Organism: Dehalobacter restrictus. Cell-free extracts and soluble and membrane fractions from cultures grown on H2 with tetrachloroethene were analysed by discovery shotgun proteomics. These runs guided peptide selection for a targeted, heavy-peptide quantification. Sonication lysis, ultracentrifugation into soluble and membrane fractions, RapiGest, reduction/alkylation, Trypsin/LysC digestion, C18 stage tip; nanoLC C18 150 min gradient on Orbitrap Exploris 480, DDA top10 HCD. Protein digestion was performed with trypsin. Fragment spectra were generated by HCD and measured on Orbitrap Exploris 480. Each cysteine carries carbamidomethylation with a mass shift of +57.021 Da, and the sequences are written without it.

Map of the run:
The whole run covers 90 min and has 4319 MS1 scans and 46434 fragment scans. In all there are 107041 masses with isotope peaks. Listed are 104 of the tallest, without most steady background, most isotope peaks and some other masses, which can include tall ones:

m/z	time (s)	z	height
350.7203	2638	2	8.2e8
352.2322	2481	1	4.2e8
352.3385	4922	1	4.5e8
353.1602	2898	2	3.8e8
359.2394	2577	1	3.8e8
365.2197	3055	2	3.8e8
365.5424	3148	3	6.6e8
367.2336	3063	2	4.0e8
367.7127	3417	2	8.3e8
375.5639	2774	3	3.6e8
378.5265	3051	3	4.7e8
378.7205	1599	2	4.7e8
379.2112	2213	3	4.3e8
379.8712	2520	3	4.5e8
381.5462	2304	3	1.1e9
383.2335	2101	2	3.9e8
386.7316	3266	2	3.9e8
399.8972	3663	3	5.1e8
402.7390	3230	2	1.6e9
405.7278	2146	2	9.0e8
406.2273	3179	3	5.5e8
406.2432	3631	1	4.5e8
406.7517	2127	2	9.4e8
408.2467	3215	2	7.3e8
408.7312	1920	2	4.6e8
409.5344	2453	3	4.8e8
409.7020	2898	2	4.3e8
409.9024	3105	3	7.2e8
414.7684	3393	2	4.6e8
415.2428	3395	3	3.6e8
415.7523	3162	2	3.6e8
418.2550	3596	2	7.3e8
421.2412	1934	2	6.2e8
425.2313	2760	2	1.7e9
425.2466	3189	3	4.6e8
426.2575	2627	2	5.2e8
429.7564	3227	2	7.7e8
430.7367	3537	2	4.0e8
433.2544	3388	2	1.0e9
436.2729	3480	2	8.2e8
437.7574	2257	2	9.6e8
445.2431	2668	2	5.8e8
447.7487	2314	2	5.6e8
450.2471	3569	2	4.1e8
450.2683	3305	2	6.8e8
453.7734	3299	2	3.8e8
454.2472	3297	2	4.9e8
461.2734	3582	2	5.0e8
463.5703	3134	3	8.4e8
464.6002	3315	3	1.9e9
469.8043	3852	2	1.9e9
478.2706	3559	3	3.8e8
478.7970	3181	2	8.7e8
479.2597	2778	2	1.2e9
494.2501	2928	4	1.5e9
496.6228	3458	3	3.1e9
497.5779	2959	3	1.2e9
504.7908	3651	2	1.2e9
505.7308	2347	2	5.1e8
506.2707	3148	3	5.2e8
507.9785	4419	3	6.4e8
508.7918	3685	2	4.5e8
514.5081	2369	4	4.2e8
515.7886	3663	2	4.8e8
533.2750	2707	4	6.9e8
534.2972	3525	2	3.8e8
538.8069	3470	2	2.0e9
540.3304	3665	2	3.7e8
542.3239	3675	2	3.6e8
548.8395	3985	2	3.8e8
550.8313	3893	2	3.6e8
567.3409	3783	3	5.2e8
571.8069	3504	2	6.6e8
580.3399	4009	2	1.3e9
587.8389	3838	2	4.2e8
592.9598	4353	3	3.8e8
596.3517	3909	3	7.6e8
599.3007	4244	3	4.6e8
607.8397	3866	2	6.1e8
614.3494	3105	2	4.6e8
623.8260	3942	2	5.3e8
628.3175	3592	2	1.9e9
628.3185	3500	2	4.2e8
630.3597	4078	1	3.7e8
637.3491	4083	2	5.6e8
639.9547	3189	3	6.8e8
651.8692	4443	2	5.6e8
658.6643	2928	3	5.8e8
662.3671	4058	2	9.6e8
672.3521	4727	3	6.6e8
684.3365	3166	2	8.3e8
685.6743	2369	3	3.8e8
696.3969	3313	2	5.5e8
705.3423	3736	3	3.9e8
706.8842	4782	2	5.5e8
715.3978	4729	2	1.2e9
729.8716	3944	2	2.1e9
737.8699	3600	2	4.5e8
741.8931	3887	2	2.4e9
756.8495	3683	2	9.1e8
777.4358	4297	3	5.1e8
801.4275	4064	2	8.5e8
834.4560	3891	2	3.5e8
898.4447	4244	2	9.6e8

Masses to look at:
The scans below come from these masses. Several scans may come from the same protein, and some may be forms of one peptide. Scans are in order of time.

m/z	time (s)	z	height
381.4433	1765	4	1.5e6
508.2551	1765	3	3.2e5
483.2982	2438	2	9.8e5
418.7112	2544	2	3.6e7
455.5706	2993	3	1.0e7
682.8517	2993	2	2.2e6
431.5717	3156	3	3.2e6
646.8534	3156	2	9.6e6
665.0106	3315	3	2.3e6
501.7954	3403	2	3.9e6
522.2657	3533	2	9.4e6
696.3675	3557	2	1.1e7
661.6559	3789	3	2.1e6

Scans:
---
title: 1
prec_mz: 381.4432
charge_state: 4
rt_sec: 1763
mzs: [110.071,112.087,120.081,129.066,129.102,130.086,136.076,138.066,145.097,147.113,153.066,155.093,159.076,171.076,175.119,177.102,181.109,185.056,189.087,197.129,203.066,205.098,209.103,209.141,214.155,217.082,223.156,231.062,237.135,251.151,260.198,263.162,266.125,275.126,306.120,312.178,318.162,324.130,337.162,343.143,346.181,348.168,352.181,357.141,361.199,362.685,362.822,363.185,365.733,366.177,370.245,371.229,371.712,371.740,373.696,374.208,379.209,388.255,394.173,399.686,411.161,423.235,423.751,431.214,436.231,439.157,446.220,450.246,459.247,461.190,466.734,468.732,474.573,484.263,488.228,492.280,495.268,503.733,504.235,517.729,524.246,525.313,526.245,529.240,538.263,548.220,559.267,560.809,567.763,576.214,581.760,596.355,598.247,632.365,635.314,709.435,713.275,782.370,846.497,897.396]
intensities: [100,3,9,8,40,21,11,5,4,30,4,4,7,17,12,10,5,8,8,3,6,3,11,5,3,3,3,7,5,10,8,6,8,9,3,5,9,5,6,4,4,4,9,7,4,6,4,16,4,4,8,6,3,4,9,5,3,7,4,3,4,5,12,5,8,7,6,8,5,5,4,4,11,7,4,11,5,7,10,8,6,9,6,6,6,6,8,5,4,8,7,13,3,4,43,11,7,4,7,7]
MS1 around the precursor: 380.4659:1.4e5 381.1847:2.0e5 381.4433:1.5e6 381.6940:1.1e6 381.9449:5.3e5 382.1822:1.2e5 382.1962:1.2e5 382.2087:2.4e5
Marked peaks:
* 147.113 = y1+
* 260.198 = y2+
* 388.255 = y3+
* 525.313 = y4+
* 263.162 = y4++
* 596.355 = y5+
* 709.435 = y6+
* 846.497 = y7+
* 423.751 = y7++
* 492.280 = y8++
* 560.809 = y9++
* 374.208 = y9+++
* 436.231 = y11+++
* 474.573 = y12+++
* 217.082 = b2+
* 129.102 = y1-H2O+
* 130.086 = y1-NH3+
* 370.245 = y3-H2O+
* 371.229 = y3-NH3+
* 189.087 = a2+
* 324.130 = internal-DAH
* 337.162 = internal-AHQ
* 379.209 = internal-HQI
* 439.157 = internal-DDAH
* 450.246 = internal-LAHQ
* 459.247 = internal-HHLA
* 461.190 = internal-DAHH
* 110.071 = Imm-H
Candidate: TDDAHHHLAHQIK [very strong, 99%]
Source protein: Pseudouridine synthase (GQ588_11255, A0A857DKB9)

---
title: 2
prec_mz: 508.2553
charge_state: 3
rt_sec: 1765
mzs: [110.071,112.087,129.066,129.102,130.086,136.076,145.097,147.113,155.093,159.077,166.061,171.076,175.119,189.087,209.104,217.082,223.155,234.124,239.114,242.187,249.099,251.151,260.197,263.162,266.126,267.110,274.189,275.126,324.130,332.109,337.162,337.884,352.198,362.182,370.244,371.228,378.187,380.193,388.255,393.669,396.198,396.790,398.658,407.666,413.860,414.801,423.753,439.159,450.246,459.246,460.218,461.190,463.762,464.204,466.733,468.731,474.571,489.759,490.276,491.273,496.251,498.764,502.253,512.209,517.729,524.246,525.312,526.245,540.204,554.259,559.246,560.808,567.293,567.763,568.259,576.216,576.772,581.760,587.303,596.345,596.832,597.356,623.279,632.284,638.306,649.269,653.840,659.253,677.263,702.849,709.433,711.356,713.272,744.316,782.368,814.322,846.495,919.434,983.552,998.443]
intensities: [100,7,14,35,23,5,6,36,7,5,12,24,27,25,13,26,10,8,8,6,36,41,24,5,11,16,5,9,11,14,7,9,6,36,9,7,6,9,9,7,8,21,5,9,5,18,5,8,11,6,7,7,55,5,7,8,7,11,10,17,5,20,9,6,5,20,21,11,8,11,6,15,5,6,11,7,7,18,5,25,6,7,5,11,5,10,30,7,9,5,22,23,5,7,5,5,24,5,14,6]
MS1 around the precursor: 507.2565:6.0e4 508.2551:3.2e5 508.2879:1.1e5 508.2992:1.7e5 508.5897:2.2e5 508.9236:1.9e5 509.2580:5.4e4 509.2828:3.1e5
The same neutral mass as scan 1, in a different charge state and at about the same time. The peaks in common include that scan's y4+, y4++, y5+, y6+, y7+, y7++, y9++ and y12+++.
Marked peaks:
* 147.113 = y1+
* 260.197 = y2+
* 388.255 = y3+
* 525.312 = y4+
* 263.162 = y4++
* 596.345 = y5+
* 709.433 = y6+
* 846.495 = y7+
* 423.753 = y7++
* 983.552 = y8+
* 560.808 = y9++
* 653.840 = y11++
* 711.356 = y12++
* 474.571 = y12+++
* 217.082 = b2+
* 332.109 = b3+
* 540.204 = b5+
* 677.263 = b6+
* 814.322 = b7+
* 407.666 = b7++
* 464.204 = b8++
* 998.443 = b9+
* 568.259 = b10++
* 632.284 = b11++
* 129.102 = y1-H2O+
* 130.086 = y1-NH3+
* 242.187 = y2-H2O+
* 370.244 = y3-H2O+
* 371.228 = y3-NH3+
* 702.849 = y12-NH3++
* 659.253 = b6-H2O+
* 398.658 = b7-H2O++
* 559.246 = b10-H2O++
* 623.279 = b11-H2O++
* 189.087 = a2+
* 512.209 = a5+
* 649.269 = a6+
* 502.253 = p-H2O+++
* 209.104 = internal-AH
* 223.155 = internal-HL-CO
* 251.151 = internal-HL
* 266.126 = internal-HQ
* 275.126 = internal-HH
* 324.130 = internal-DAH
* 337.162 = internal-AHQ
* 439.159 = internal-DDAH
* 450.246 = internal-LAHQ
* 459.246 = internal-HHLA
* 461.190 = internal-DAHH
* 110.071 = Imm-H
Candidate: TDDAHHHLAHQIK [very strong, 99%]
Source protein: Pseudouridine synthase (GQ588_11255, A0A857DKB9)

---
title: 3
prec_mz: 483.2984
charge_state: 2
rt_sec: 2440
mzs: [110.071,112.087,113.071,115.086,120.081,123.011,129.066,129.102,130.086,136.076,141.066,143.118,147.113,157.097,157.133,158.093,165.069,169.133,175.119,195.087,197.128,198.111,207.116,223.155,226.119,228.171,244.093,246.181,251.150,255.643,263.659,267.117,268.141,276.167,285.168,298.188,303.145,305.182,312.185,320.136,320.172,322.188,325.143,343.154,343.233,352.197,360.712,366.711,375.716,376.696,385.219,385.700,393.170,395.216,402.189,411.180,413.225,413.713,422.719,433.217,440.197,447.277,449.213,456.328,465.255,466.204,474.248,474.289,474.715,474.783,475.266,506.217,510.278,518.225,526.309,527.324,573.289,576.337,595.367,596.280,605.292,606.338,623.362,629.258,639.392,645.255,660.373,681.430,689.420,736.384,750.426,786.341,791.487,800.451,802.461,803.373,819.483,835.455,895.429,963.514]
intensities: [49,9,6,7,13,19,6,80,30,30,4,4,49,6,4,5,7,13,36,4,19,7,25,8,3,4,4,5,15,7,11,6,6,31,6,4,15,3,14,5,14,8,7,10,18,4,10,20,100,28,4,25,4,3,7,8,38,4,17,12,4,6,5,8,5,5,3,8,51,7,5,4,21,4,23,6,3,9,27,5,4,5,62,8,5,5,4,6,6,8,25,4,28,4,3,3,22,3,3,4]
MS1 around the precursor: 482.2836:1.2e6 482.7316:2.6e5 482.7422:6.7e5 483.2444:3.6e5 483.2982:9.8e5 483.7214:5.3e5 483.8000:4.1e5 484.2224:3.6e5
Marked peaks:
* 147.113 = y1+
* 246.181 = y2+
* 343.233 = y3+
* 681.430 = y6+
* 285.168 = b2+
* 510.278 = b4+
* 255.643 = b4++
* 623.362 = b5+
* 312.185 = b5++
* 360.712 = b6++
* 819.483 = b7+
* 129.102 = y1-H2O+
* 130.086 = y1-NH3+
* 228.171 = y2-H2O+
* 268.141 = b2-NH3+
* 606.338 = b5-NH3+
* 352.197 = b6-NH3++
* 802.461 = b7-NH3+
* 595.367 = a5+
* 791.487 = a7+
* 474.289 = p-H2O++
* 474.783 = p-NH3++
* 112.087 = Imm-R-NH3
Candidate: QRPQLPVK [very strong, 98%]

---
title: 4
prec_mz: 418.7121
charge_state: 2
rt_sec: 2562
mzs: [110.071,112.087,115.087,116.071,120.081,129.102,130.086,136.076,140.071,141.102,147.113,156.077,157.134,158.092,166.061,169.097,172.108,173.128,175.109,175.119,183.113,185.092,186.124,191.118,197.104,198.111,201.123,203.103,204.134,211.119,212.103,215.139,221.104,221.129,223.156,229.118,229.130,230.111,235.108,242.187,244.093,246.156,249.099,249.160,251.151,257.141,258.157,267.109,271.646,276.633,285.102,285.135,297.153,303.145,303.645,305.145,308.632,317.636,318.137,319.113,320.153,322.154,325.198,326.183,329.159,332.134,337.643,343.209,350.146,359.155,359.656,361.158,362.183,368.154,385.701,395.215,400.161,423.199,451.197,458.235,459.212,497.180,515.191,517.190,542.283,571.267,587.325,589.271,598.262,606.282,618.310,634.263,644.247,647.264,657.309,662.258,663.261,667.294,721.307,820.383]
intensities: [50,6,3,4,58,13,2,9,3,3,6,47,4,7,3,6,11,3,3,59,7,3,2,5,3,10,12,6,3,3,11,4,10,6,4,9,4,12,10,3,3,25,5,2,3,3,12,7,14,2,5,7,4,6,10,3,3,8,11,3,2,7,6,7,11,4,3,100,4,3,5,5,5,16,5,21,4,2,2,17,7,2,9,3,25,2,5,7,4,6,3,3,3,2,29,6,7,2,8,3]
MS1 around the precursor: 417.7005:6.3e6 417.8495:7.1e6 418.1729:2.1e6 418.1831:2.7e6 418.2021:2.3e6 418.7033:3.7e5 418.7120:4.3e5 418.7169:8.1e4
Marked peaks: no assignments
Candidate: no confident match
Part of the spectrum fits: TEHM(ox)FMDPAR, 3+, precursor 417.51. Ions: y1+ 175.119, y2+ 246.156, y3+ 343.209, b3+ 368.154, y4+ 458.235, b4+ 515.191, b5+ 662.258

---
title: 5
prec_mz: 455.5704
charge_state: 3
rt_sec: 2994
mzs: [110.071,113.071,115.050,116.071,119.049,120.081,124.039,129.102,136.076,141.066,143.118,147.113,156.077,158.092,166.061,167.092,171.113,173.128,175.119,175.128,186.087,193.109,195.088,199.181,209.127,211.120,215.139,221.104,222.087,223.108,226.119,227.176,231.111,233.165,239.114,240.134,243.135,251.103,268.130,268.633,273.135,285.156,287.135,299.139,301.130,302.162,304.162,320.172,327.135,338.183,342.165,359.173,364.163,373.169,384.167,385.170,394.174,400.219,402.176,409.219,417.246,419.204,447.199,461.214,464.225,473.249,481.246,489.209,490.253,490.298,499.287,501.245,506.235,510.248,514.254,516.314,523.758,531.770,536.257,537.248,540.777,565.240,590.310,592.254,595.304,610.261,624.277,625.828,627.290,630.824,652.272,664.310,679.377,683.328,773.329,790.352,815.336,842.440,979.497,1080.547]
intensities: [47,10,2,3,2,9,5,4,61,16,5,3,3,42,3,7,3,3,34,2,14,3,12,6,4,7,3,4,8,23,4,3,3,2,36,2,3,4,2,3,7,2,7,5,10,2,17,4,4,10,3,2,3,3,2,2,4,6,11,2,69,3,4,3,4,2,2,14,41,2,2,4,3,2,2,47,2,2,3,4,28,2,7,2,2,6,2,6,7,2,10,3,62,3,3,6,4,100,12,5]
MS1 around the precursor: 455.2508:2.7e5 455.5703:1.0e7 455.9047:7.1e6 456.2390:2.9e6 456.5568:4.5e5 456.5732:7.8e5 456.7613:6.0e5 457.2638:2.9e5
Marked peaks:
* 175.119 = y1+
* 304.162 = y2+
* 417.246 = y3+
* 209.127 = y3++
* 516.314 = y4+
* 679.377 = y5+
* 842.440 = y6+
* 979.497 = y7+
* 490.253 = y7++
* 1080.547 = y8+
* 540.777 = y8++
* 590.310 = y9++
* 625.828 = y10++
* 186.087 = b2+
* 285.156 = b3+
* 287.135 = y2-NH3+
* 400.219 = y3-NH3+
* 499.287 = y4-NH3+
* 481.246 = y7-H2O++
* 531.770 = y8-H2O++
* 268.130 = b3-NH3+
* 506.235 = b5-NH3+
* 158.092 = a2+
* 143.118 = internal-AV-CO
* 171.113 = internal-AV
* 211.120 = internal-TH-CO
* 215.139 = internal-LE-CO
* 221.104 = internal-TH-H2O
* 239.114 = internal-TH
* 243.135 = internal-LE
* 273.135 = internal-HY-CO
* 299.139 = internal-YY-CO
* 301.130 = internal-HY
* 320.172 = internal-VTH-H2O
* 327.135 = internal-YY
* 338.183 = internal-VTH
* 384.167 = internal-THY-H2O
* 402.176 = internal-THY
* 409.219 = internal-AVTH
* 501.245 = internal-VTHY
* 565.240 = internal-THYY
* 110.071 = Imm-H
* 136.076 = Imm-Y
Candidate: NAVTHYYVLER [very strong, 99%]
Source protein: Pseudouridine synthase (GQ588_11255, A0A857DKB9)

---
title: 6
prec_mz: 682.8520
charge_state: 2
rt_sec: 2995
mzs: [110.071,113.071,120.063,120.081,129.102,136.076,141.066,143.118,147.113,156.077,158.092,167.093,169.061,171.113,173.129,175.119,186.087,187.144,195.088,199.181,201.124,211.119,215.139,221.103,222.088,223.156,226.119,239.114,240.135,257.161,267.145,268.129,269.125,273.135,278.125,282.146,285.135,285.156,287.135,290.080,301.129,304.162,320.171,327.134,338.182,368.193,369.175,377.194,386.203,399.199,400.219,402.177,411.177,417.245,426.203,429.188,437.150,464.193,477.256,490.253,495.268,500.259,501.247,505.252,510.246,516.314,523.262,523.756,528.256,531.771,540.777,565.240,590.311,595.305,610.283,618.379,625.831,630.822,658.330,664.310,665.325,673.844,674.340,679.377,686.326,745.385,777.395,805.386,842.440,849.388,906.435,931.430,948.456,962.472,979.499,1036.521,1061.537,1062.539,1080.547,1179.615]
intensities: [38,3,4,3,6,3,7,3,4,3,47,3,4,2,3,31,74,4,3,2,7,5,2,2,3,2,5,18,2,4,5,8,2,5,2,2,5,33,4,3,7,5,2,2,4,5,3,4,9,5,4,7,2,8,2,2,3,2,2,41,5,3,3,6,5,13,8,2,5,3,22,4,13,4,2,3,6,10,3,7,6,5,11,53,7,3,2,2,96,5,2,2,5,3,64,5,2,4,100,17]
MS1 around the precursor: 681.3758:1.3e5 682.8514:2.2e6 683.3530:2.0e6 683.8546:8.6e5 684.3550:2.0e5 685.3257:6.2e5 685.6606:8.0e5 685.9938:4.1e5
Same neutral mass as scan 5, at another charge and at about the same time. Shared peaks include that scan's y5+, y6+, y7+, y7++, y8+, y8++, y9++ and y10++.
Marked peaks:
* 175.119 = y1+
* 304.162 = y2+
* 417.245 = y3+
* 516.314 = y4+
* 679.377 = y5+
* 842.440 = y6+
* 979.499 = y7+
* 490.253 = y7++
* 1080.547 = y8+
* 540.777 = y8++
* 1179.615 = y9+
* 590.311 = y9++
* 625.831 = y10++
* 186.087 = b2+
* 285.156 = b3+
* 386.203 = b4+
* 523.262 = b5+
* 686.326 = b6+
* 849.388 = b7+
* 948.456 = b8+
* 1061.537 = b9+
* 287.135 = y2-NH3+
* 400.219 = y3-NH3+
* 962.472 = y7-NH3+
* 1062.539 = y8-H2O+
* 531.771 = y8-H2O++
* 169.061 = b2-NH3+
* 267.145 = b3-H2O+
* 268.129 = b3-NH3+
* 368.193 = b4-H2O+
* 369.175 = b4-NH3+
* 505.252 = b5-H2O+
* 931.430 = b8-NH3+
* 158.092 = a2+
* 257.161 = a3+
* 495.268 = a5+
* 658.330 = a6+
* 673.844 = p-H2O++
* 674.340 = p-NH3++
* 143.118 = internal-AV-CO
* 171.113 = internal-AV
* 173.129 = internal-VT-CO
* 201.124 = internal-VT
* 211.119 = internal-TH-CO
* 221.103 = internal-TH-H2O
* 239.114 = internal-TH
* 273.135 = internal-HY-CO
* 301.129 = internal-HY
* 320.171 = internal-VTH-H2O
* 327.134 = internal-YY
* 338.182 = internal-VTH
* 402.177 = internal-THY
* 426.203 = internal-YYV
* 464.193 = internal-HYY
* 501.247 = internal-VTHY
* 565.240 = internal-THYY
* 110.071 = Imm-H
* 136.076 = Imm-Y
Candidate: NAVTHYYVLER [very strong, 99%]
Source protein: Pseudouridine synthase (GQ588_11255, A0A857DKB9)

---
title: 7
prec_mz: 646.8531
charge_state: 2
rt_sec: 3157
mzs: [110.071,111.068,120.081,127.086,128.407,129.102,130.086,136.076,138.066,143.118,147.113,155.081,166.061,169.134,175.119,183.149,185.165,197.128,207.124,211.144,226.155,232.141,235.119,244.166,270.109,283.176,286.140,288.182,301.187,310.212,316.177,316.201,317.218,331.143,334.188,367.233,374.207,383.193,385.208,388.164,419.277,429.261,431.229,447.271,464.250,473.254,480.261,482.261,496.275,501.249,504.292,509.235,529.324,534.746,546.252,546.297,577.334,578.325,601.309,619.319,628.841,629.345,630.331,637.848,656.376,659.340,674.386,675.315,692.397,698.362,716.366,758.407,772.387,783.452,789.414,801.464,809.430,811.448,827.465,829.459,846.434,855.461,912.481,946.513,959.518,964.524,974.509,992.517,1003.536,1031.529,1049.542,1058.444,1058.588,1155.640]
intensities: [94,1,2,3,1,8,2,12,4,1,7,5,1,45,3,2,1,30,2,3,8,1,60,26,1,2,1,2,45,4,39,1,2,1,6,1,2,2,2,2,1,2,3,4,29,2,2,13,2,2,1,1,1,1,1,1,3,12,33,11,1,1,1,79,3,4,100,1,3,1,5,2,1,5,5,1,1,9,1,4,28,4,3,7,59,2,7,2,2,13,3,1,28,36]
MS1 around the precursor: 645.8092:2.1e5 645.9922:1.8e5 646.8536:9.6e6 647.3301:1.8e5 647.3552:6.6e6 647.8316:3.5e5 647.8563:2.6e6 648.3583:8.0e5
Marked peaks:
* 147.113 = y1+
* 244.166 = y2+
* 301.187 = y3+
* 464.250 = y4+
* 577.334 = y5+
* 674.386 = y6+
* 789.414 = y7+
* 846.434 = y8+
* 959.518 = y9+
* 480.261 = y9++
* 1058.588 = y10+
* 1155.640 = y11+
* 578.325 = y11++
* 235.119 = b2+
* 334.188 = b3+
* 447.271 = b4+
* 504.292 = b5+
* 619.319 = b6+
* 716.366 = b7+
* 829.459 = b8+
* 992.517 = b9+
* 1049.542 = b10+
* 129.102 = y1-H2O+
* 130.086 = y1-NH3+
* 226.155 = y2-H2O+
* 283.176 = y3-H2O+
* 772.387 = y7-NH3+
* 316.177 = b3-H2O+
* 429.261 = b4-H2O+
* 601.309 = b6-H2O+
* 698.362 = b7-H2O+
* 811.448 = b8-H2O+
* 974.509 = b9-H2O+
* 1031.529 = b10-H2O+
* 207.124 = a2+
* 419.277 = a4+
* 801.464 = a8+
* 964.524 = a9+
* 637.848 = p-H2O++
* 127.086 = internal-GP-CO
* 155.081 = internal-GP
* 169.134 = internal-PV-CO
* 183.149 = internal-PL-CO
* 197.128 = internal-PV
* 211.144 = internal-PL
* 270.109 = internal-GDP
* 286.140 = internal-LGD
* 310.212 = internal-PVL
* 367.233 = internal-PVLG
* 374.207 = internal-PLY
* 383.193 = internal-LGDP
* 385.208 = internal-VLGD
* 431.229 = internal-PLYG
* 482.261 = internal-PVLGD
* 110.071 = Imm-H
* 136.076 = Imm-Y
Candidate: HPVLGDPLYGPK [very strong, 99%]
Source protein: Pseudouridine synthase (GQ588_11255, A0A857DKB9)

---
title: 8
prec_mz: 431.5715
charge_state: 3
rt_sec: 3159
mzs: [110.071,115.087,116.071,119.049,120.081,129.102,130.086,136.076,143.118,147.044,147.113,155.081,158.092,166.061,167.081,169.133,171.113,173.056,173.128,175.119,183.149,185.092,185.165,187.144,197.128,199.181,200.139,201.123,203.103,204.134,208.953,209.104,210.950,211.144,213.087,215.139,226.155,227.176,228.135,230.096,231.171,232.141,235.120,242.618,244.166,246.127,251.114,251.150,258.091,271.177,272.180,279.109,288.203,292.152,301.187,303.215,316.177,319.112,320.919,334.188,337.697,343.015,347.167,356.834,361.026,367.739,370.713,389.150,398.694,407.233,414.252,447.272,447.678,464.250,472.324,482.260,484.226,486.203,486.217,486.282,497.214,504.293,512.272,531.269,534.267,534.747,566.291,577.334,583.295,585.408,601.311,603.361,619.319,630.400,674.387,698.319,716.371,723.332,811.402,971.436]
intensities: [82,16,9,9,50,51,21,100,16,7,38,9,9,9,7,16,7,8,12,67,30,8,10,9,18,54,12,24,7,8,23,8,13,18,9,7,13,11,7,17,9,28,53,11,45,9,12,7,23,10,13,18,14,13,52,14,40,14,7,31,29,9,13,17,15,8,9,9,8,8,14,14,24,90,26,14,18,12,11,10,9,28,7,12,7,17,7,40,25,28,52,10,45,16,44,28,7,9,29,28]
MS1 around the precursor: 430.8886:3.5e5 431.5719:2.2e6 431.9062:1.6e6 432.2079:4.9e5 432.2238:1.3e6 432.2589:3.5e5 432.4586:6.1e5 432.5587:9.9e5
Same neutral mass as scan 7, at another charge and at about the same time. The peaks in common include scan 7's b6+, b7+, y1+, y2+, y3+, y4+, y5+ and y6+.
Marked peaks:
* 147.113 = y1+
* 244.166 = y2+
* 301.187 = y3+
* 464.250 = y4+
* 577.334 = y5+
* 674.387 = y6+
* 337.697 = y6++
* 235.120 = b2+
* 334.188 = b3+
* 447.272 = b4+
* 504.293 = b5+
* 619.319 = b6+
* 716.371 = b7+
* 129.102 = y1-H2O+
* 130.086 = y1-NH3+
* 226.155 = y2-H2O+
* 316.177 = b3-H2O+
* 486.282 = b5-H2O+
* 601.311 = b6-H2O+
* 482.260 = internal-PVLGD
* 110.071 = Imm-H
* 136.076 = Imm-Y
Candidate: HPVLGDPLYGPK [very strong, 99%]
Source protein: Pseudouridine synthase (GQ588_11255, A0A857DKB9)
Likely interfering peptide: IIPCLDVHDGR, 3+, precursor 432.22. Ions: y1+ 175.119, b2+ 227.176, y2+ 232.141, y3+ 347.167, y4+ 484.226, y5+ 583.295, y6+ 698.319, y7+ 811.402, y8+ 971.436

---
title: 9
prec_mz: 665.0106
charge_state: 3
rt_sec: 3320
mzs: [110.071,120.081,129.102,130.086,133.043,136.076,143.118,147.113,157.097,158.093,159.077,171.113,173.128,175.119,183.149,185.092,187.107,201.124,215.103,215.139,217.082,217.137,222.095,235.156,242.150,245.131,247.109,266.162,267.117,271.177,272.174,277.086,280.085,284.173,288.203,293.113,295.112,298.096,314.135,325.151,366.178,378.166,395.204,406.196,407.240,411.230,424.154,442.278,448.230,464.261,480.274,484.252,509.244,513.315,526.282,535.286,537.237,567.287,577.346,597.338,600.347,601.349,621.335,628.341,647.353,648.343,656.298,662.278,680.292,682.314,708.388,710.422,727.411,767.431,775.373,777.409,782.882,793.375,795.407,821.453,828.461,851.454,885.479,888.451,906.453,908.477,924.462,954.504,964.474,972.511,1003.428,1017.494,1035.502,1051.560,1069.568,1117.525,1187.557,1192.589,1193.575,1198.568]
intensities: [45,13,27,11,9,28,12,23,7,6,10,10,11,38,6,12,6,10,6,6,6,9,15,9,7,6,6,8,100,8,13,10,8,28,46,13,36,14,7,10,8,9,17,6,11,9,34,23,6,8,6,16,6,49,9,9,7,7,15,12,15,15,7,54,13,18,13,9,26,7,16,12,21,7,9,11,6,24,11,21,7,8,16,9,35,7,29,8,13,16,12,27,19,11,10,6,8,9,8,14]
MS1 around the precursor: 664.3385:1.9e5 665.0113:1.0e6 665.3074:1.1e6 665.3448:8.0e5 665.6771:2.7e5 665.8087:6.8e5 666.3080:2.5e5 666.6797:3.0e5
Marked peaks:
* 175.119 = y1+
* 442.278 = y4+
* 513.315 = y5+
* 628.341 = y6+
* 727.411 = y7+
* 828.461 = y8+
* 885.479 = y9+
* 972.511 = y10+
* 1069.568 = y11+
* 535.286 = y11++
* 171.113 = b2+
* 407.240 = b4+
* 464.261 = b5+
* 577.346 = b6+
* 708.388 = b7+
* 924.462 = b9+
* 158.093 = y1-NH3+
* 954.504 = y10-H2O+
* 1051.560 = y11-H2O+
* 526.282 = y11-H2O++
* 777.409 = b8-H2O+
* 906.453 = b9-H2O+
* 143.118 = a2+
* 314.135 = internal-SEP
* 110.071 = Imm-H
Candidate: AVVHGLMSEPSGTVDAPIGR [very strong, 99%]
Source protein: Pseudouridine synthase (GQ588_11255, A0A857DKB9)

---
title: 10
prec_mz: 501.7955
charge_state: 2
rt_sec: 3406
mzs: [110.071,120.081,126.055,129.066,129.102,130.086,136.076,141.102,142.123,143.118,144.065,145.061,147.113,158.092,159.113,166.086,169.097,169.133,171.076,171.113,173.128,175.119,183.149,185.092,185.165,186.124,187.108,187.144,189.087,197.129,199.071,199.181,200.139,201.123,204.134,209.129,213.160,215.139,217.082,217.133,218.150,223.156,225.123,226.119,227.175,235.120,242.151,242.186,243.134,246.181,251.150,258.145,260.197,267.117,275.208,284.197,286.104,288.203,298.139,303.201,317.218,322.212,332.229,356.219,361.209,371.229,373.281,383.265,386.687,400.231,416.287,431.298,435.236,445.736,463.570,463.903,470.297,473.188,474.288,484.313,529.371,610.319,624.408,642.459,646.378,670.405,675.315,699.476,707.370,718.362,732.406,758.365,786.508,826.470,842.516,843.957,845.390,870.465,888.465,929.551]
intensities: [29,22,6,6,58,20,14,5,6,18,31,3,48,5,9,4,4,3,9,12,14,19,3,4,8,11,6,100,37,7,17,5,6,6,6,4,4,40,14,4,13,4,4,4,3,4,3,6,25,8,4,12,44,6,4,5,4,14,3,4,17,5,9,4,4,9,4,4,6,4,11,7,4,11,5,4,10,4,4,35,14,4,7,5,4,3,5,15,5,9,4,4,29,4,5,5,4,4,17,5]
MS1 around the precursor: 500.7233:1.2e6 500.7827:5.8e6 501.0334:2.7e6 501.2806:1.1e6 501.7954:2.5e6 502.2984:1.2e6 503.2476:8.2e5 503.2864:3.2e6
Marked peaks:
* 147.113 = y1+
* 218.150 = y2+
* 317.218 = y3+
* 416.287 = y4+
* 529.371 = y5+
* 642.459 = y6+
* 699.476 = y7+
* 786.508 = y8+
* 217.082 = b2+
* 129.102 = y1-H2O+
* 130.086 = y1-NH3+
* 200.139 = y2-H2O+
* 201.123 = y2-NH3+
* 199.071 = b2-H2O+
* 286.104 = b3-H2O+
* 189.087 = a2+
* 258.145 = internal-SGL
* 371.229 = internal-SGLL
* 383.265 = internal-GLLV
Candidate: DTSGLLVVAK [very strong, 99%]
Source protein: Pseudouridine synthase (GQ588_11255, A0A857DKB9)
Likely interfering peptide: IGIDEIDVK, 2+, precursor 501.28. Ions: b2+ 171.113, y2+ 246.181, b3+ 284.197, y3+ 361.209, y4+ 474.288, y6+ 718.362, y8+ 888.465

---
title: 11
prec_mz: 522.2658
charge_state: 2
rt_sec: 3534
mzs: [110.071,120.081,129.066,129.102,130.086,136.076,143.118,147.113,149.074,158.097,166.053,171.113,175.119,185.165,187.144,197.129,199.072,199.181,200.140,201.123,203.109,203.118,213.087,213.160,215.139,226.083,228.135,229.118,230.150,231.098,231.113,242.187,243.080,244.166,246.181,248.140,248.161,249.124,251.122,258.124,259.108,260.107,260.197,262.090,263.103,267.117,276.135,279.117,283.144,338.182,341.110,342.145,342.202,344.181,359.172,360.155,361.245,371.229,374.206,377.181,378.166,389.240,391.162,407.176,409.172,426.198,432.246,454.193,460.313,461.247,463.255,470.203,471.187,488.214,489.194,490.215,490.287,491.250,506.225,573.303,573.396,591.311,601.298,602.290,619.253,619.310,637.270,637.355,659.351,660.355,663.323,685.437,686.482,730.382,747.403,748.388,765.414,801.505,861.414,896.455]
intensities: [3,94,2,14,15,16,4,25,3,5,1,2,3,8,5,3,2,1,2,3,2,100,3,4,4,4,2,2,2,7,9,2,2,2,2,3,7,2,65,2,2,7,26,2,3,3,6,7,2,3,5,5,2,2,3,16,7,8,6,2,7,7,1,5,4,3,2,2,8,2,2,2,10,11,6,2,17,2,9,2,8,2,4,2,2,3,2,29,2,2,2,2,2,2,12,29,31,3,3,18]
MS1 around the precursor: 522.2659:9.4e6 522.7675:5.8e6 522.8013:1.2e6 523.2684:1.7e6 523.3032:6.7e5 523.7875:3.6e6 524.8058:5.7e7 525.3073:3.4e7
Marked peaks:
* 147.113 = y1+
* 260.197 = y2+
* 389.240 = y3+
* 490.287 = y4+
* 637.355 = y5+
* 765.414 = y6+
* 896.455 = y7+
* 279.117 = b2+
* 407.176 = b3+
* 129.102 = y1-H2O+
* 130.086 = y1-NH3+
* 242.187 = y2-H2O+
* 371.229 = y3-H2O+
* 747.403 = y6-H2O+
* 748.388 = y6-NH3+
* 374.206 = y6-H2O++
* 251.122 = a2+
* 213.087 = internal-TE-H2O
* 231.098 = internal-TE
* 231.113 = internal-FT-H2O
* 248.140 = internal-QF-CO
* 249.124 = internal-FT
* 260.107 = internal-MQ
* 276.135 = internal-QF
* 344.181 = internal-TEI
* 359.172 = internal-QFT-H2O
* 360.155 = internal-FTE-H2O
* 377.181 = internal-QFT
* 378.166 = internal-FTE
* 491.250 = internal-FTEI
* 506.225 = internal-QFTE
* 120.081 = Imm-F
Candidate: FMQFTEIK [very strong, 99%]
Source protein: Pseudouridine synthase (GQ588_11255, A0A857DKB9)

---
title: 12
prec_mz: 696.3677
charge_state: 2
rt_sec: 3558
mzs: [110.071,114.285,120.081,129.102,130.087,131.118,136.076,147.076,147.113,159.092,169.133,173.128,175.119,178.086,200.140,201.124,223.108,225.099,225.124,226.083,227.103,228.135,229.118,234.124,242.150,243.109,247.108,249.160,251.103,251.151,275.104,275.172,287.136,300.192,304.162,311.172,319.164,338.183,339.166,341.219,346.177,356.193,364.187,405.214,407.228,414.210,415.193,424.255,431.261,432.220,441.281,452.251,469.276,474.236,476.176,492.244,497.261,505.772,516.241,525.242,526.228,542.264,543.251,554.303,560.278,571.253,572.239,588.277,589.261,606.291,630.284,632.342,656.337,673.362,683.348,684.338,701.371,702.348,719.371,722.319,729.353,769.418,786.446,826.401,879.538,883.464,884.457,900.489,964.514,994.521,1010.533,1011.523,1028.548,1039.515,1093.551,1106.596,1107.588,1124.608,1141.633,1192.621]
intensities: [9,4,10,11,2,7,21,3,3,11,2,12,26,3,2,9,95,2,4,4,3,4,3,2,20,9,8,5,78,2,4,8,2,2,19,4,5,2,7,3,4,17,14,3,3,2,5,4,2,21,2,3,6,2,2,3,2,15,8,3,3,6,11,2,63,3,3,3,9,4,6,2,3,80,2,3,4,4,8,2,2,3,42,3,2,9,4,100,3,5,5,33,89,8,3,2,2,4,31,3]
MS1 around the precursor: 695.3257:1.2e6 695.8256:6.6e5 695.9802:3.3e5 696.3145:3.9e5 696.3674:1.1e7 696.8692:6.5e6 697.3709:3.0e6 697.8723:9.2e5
Marked peaks:
* 175.119 = y1+
* 304.162 = y2+
* 432.220 = y3+
* 560.278 = y4+
* 673.362 = y5+
* 786.446 = y6+
* 900.489 = y7+
* 1028.548 = y8+
* 1141.633 = y9+
* 251.103 = b2+
* 364.187 = b3+
* 492.244 = b4+
* 606.291 = b5+
* 719.371 = b6+
* 287.136 = y2-NH3+
* 414.210 = y3-H2O+
* 415.193 = y3-NH3+
* 542.264 = y4-H2O+
* 543.251 = y4-NH3+
* 656.337 = y5-NH3+
* 769.418 = y6-NH3+
* 883.464 = y7-NH3+
* 1010.533 = y8-H2O+
* 1011.523 = y8-NH3+
* 505.772 = y8-H2O++
* 1124.608 = y9-NH3+
* 346.177 = b3-H2O+
* 474.236 = b4-H2O+
* 588.277 = b5-H2O+
* 589.261 = b5-NH3+
* 702.348 = b6-NH3+
* 223.108 = a2+
* 200.140 = internal-NL-CO
* 228.135 = internal-NL
* 242.150 = internal-IQ
* 243.109 = internal-QN
* 341.219 = internal-NLI
* 356.193 = internal-IQN
* 405.214 = internal-YIQ
* 469.276 = internal-IQNL
* 136.076 = Imm-Y
Candidate: SYIQNLIQQER [very strong, 99%]
Source protein: Pseudouridine synthase (GQ588_11255, A0A857DKB9)

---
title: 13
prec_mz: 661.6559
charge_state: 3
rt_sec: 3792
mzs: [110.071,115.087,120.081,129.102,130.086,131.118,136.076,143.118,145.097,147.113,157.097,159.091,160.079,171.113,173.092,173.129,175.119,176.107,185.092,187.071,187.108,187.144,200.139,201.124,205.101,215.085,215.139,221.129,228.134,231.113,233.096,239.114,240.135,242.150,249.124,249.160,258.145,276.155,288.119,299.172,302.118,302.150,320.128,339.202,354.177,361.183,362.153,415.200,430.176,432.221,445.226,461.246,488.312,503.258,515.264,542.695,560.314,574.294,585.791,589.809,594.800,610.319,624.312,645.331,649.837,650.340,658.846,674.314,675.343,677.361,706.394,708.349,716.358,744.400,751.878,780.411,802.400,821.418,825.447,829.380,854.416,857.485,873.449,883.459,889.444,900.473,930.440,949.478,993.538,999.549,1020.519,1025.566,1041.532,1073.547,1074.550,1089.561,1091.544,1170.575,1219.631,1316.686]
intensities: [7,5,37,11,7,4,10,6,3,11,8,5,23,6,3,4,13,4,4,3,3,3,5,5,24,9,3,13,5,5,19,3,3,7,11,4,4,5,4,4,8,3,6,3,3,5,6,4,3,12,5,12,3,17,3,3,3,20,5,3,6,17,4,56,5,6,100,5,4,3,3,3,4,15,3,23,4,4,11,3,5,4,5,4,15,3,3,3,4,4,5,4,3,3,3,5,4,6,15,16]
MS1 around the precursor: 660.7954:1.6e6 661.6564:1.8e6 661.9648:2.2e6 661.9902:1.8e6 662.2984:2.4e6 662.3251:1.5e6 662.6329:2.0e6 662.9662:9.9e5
Marked peaks:
* 147.113 = y1+
* 276.155 = y2+
* 488.312 = y4+
* 993.538 = y8+
* 1219.631 = y10+
* 610.319 = y10++
* 1316.686 = y11+
* 658.846 = y11++
* 716.358 = y12++
* 751.878 = y13++
* 802.400 = y14++
* 233.096 = b2+
* 129.102 = y1-H2O+
* 130.086 = y1-NH3+
* 258.145 = y2-H2O+
* 649.837 = y11-H2O++
* 215.085 = b2-H2O+
* 362.153 = b3-H2O+
* 205.101 = a2+
* 288.119 = internal-TAD
* 120.081 = Imm-F
* 650.340 = y11-H2O++ M+1
Candidate: MTFTADPPESFRDVLEK [very strong, 99%]
Source protein: Pseudouridine synthase (GQ588_11255, A0A857DKB9)
Likely interfering peptide: TMSLPDELM(ox)IR, 2+, precursor 661.33. Ions: y1+ 175.119, b3+ 320.128, y5+ 677.361, y7+ 889.444, y9+ 1089.561

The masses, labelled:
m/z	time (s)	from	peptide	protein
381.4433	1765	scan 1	TDDAHHHLAHQIK	Pseudouridine synthase (A0A857DKB9)
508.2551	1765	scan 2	TDDAHHHLAHQIK	Pseudouridine synthase (A0A857DKB9)
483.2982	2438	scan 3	QRPQLPVK	-
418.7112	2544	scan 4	unknown	-
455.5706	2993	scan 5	NAVTHYYVLER	Pseudouridine synthase (A0A857DKB9)
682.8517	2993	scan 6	NAVTHYYVLER	Pseudouridine synthase (A0A857DKB9)
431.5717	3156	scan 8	HPVLGDPLYGPK	Pseudouridine synthase (A0A857DKB9)
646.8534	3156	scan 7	HPVLGDPLYGPK	Pseudouridine synthase (A0A857DKB9)
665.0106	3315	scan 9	AVVHGLMSEPSGTVDAPIGR	Pseudouridine synthase (A0A857DKB9)
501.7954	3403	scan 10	DTSGLLVVAK	Pseudouridine synthase (A0A857DKB9)
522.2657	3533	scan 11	FMQFTEIK	Pseudouridine synthase (A0A857DKB9)
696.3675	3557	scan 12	SYIQNLIQQER	Pseudouridine synthase (A0A857DKB9)
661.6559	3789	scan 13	MTFTADPPESFRDVLEK	Pseudouridine synthase (A0A857DKB9)

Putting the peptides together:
- Scans 1, 2, 5, 6, 7, 8, 9, 10, 11, 12 and 13: 8 peptides of Pseudouridine synthase (GQ588_11255, A0A857DKB9). These scans cover residues 47-57, 156-178, 188-207, 224-242, 262-273 and 300-316 of its 321 residues.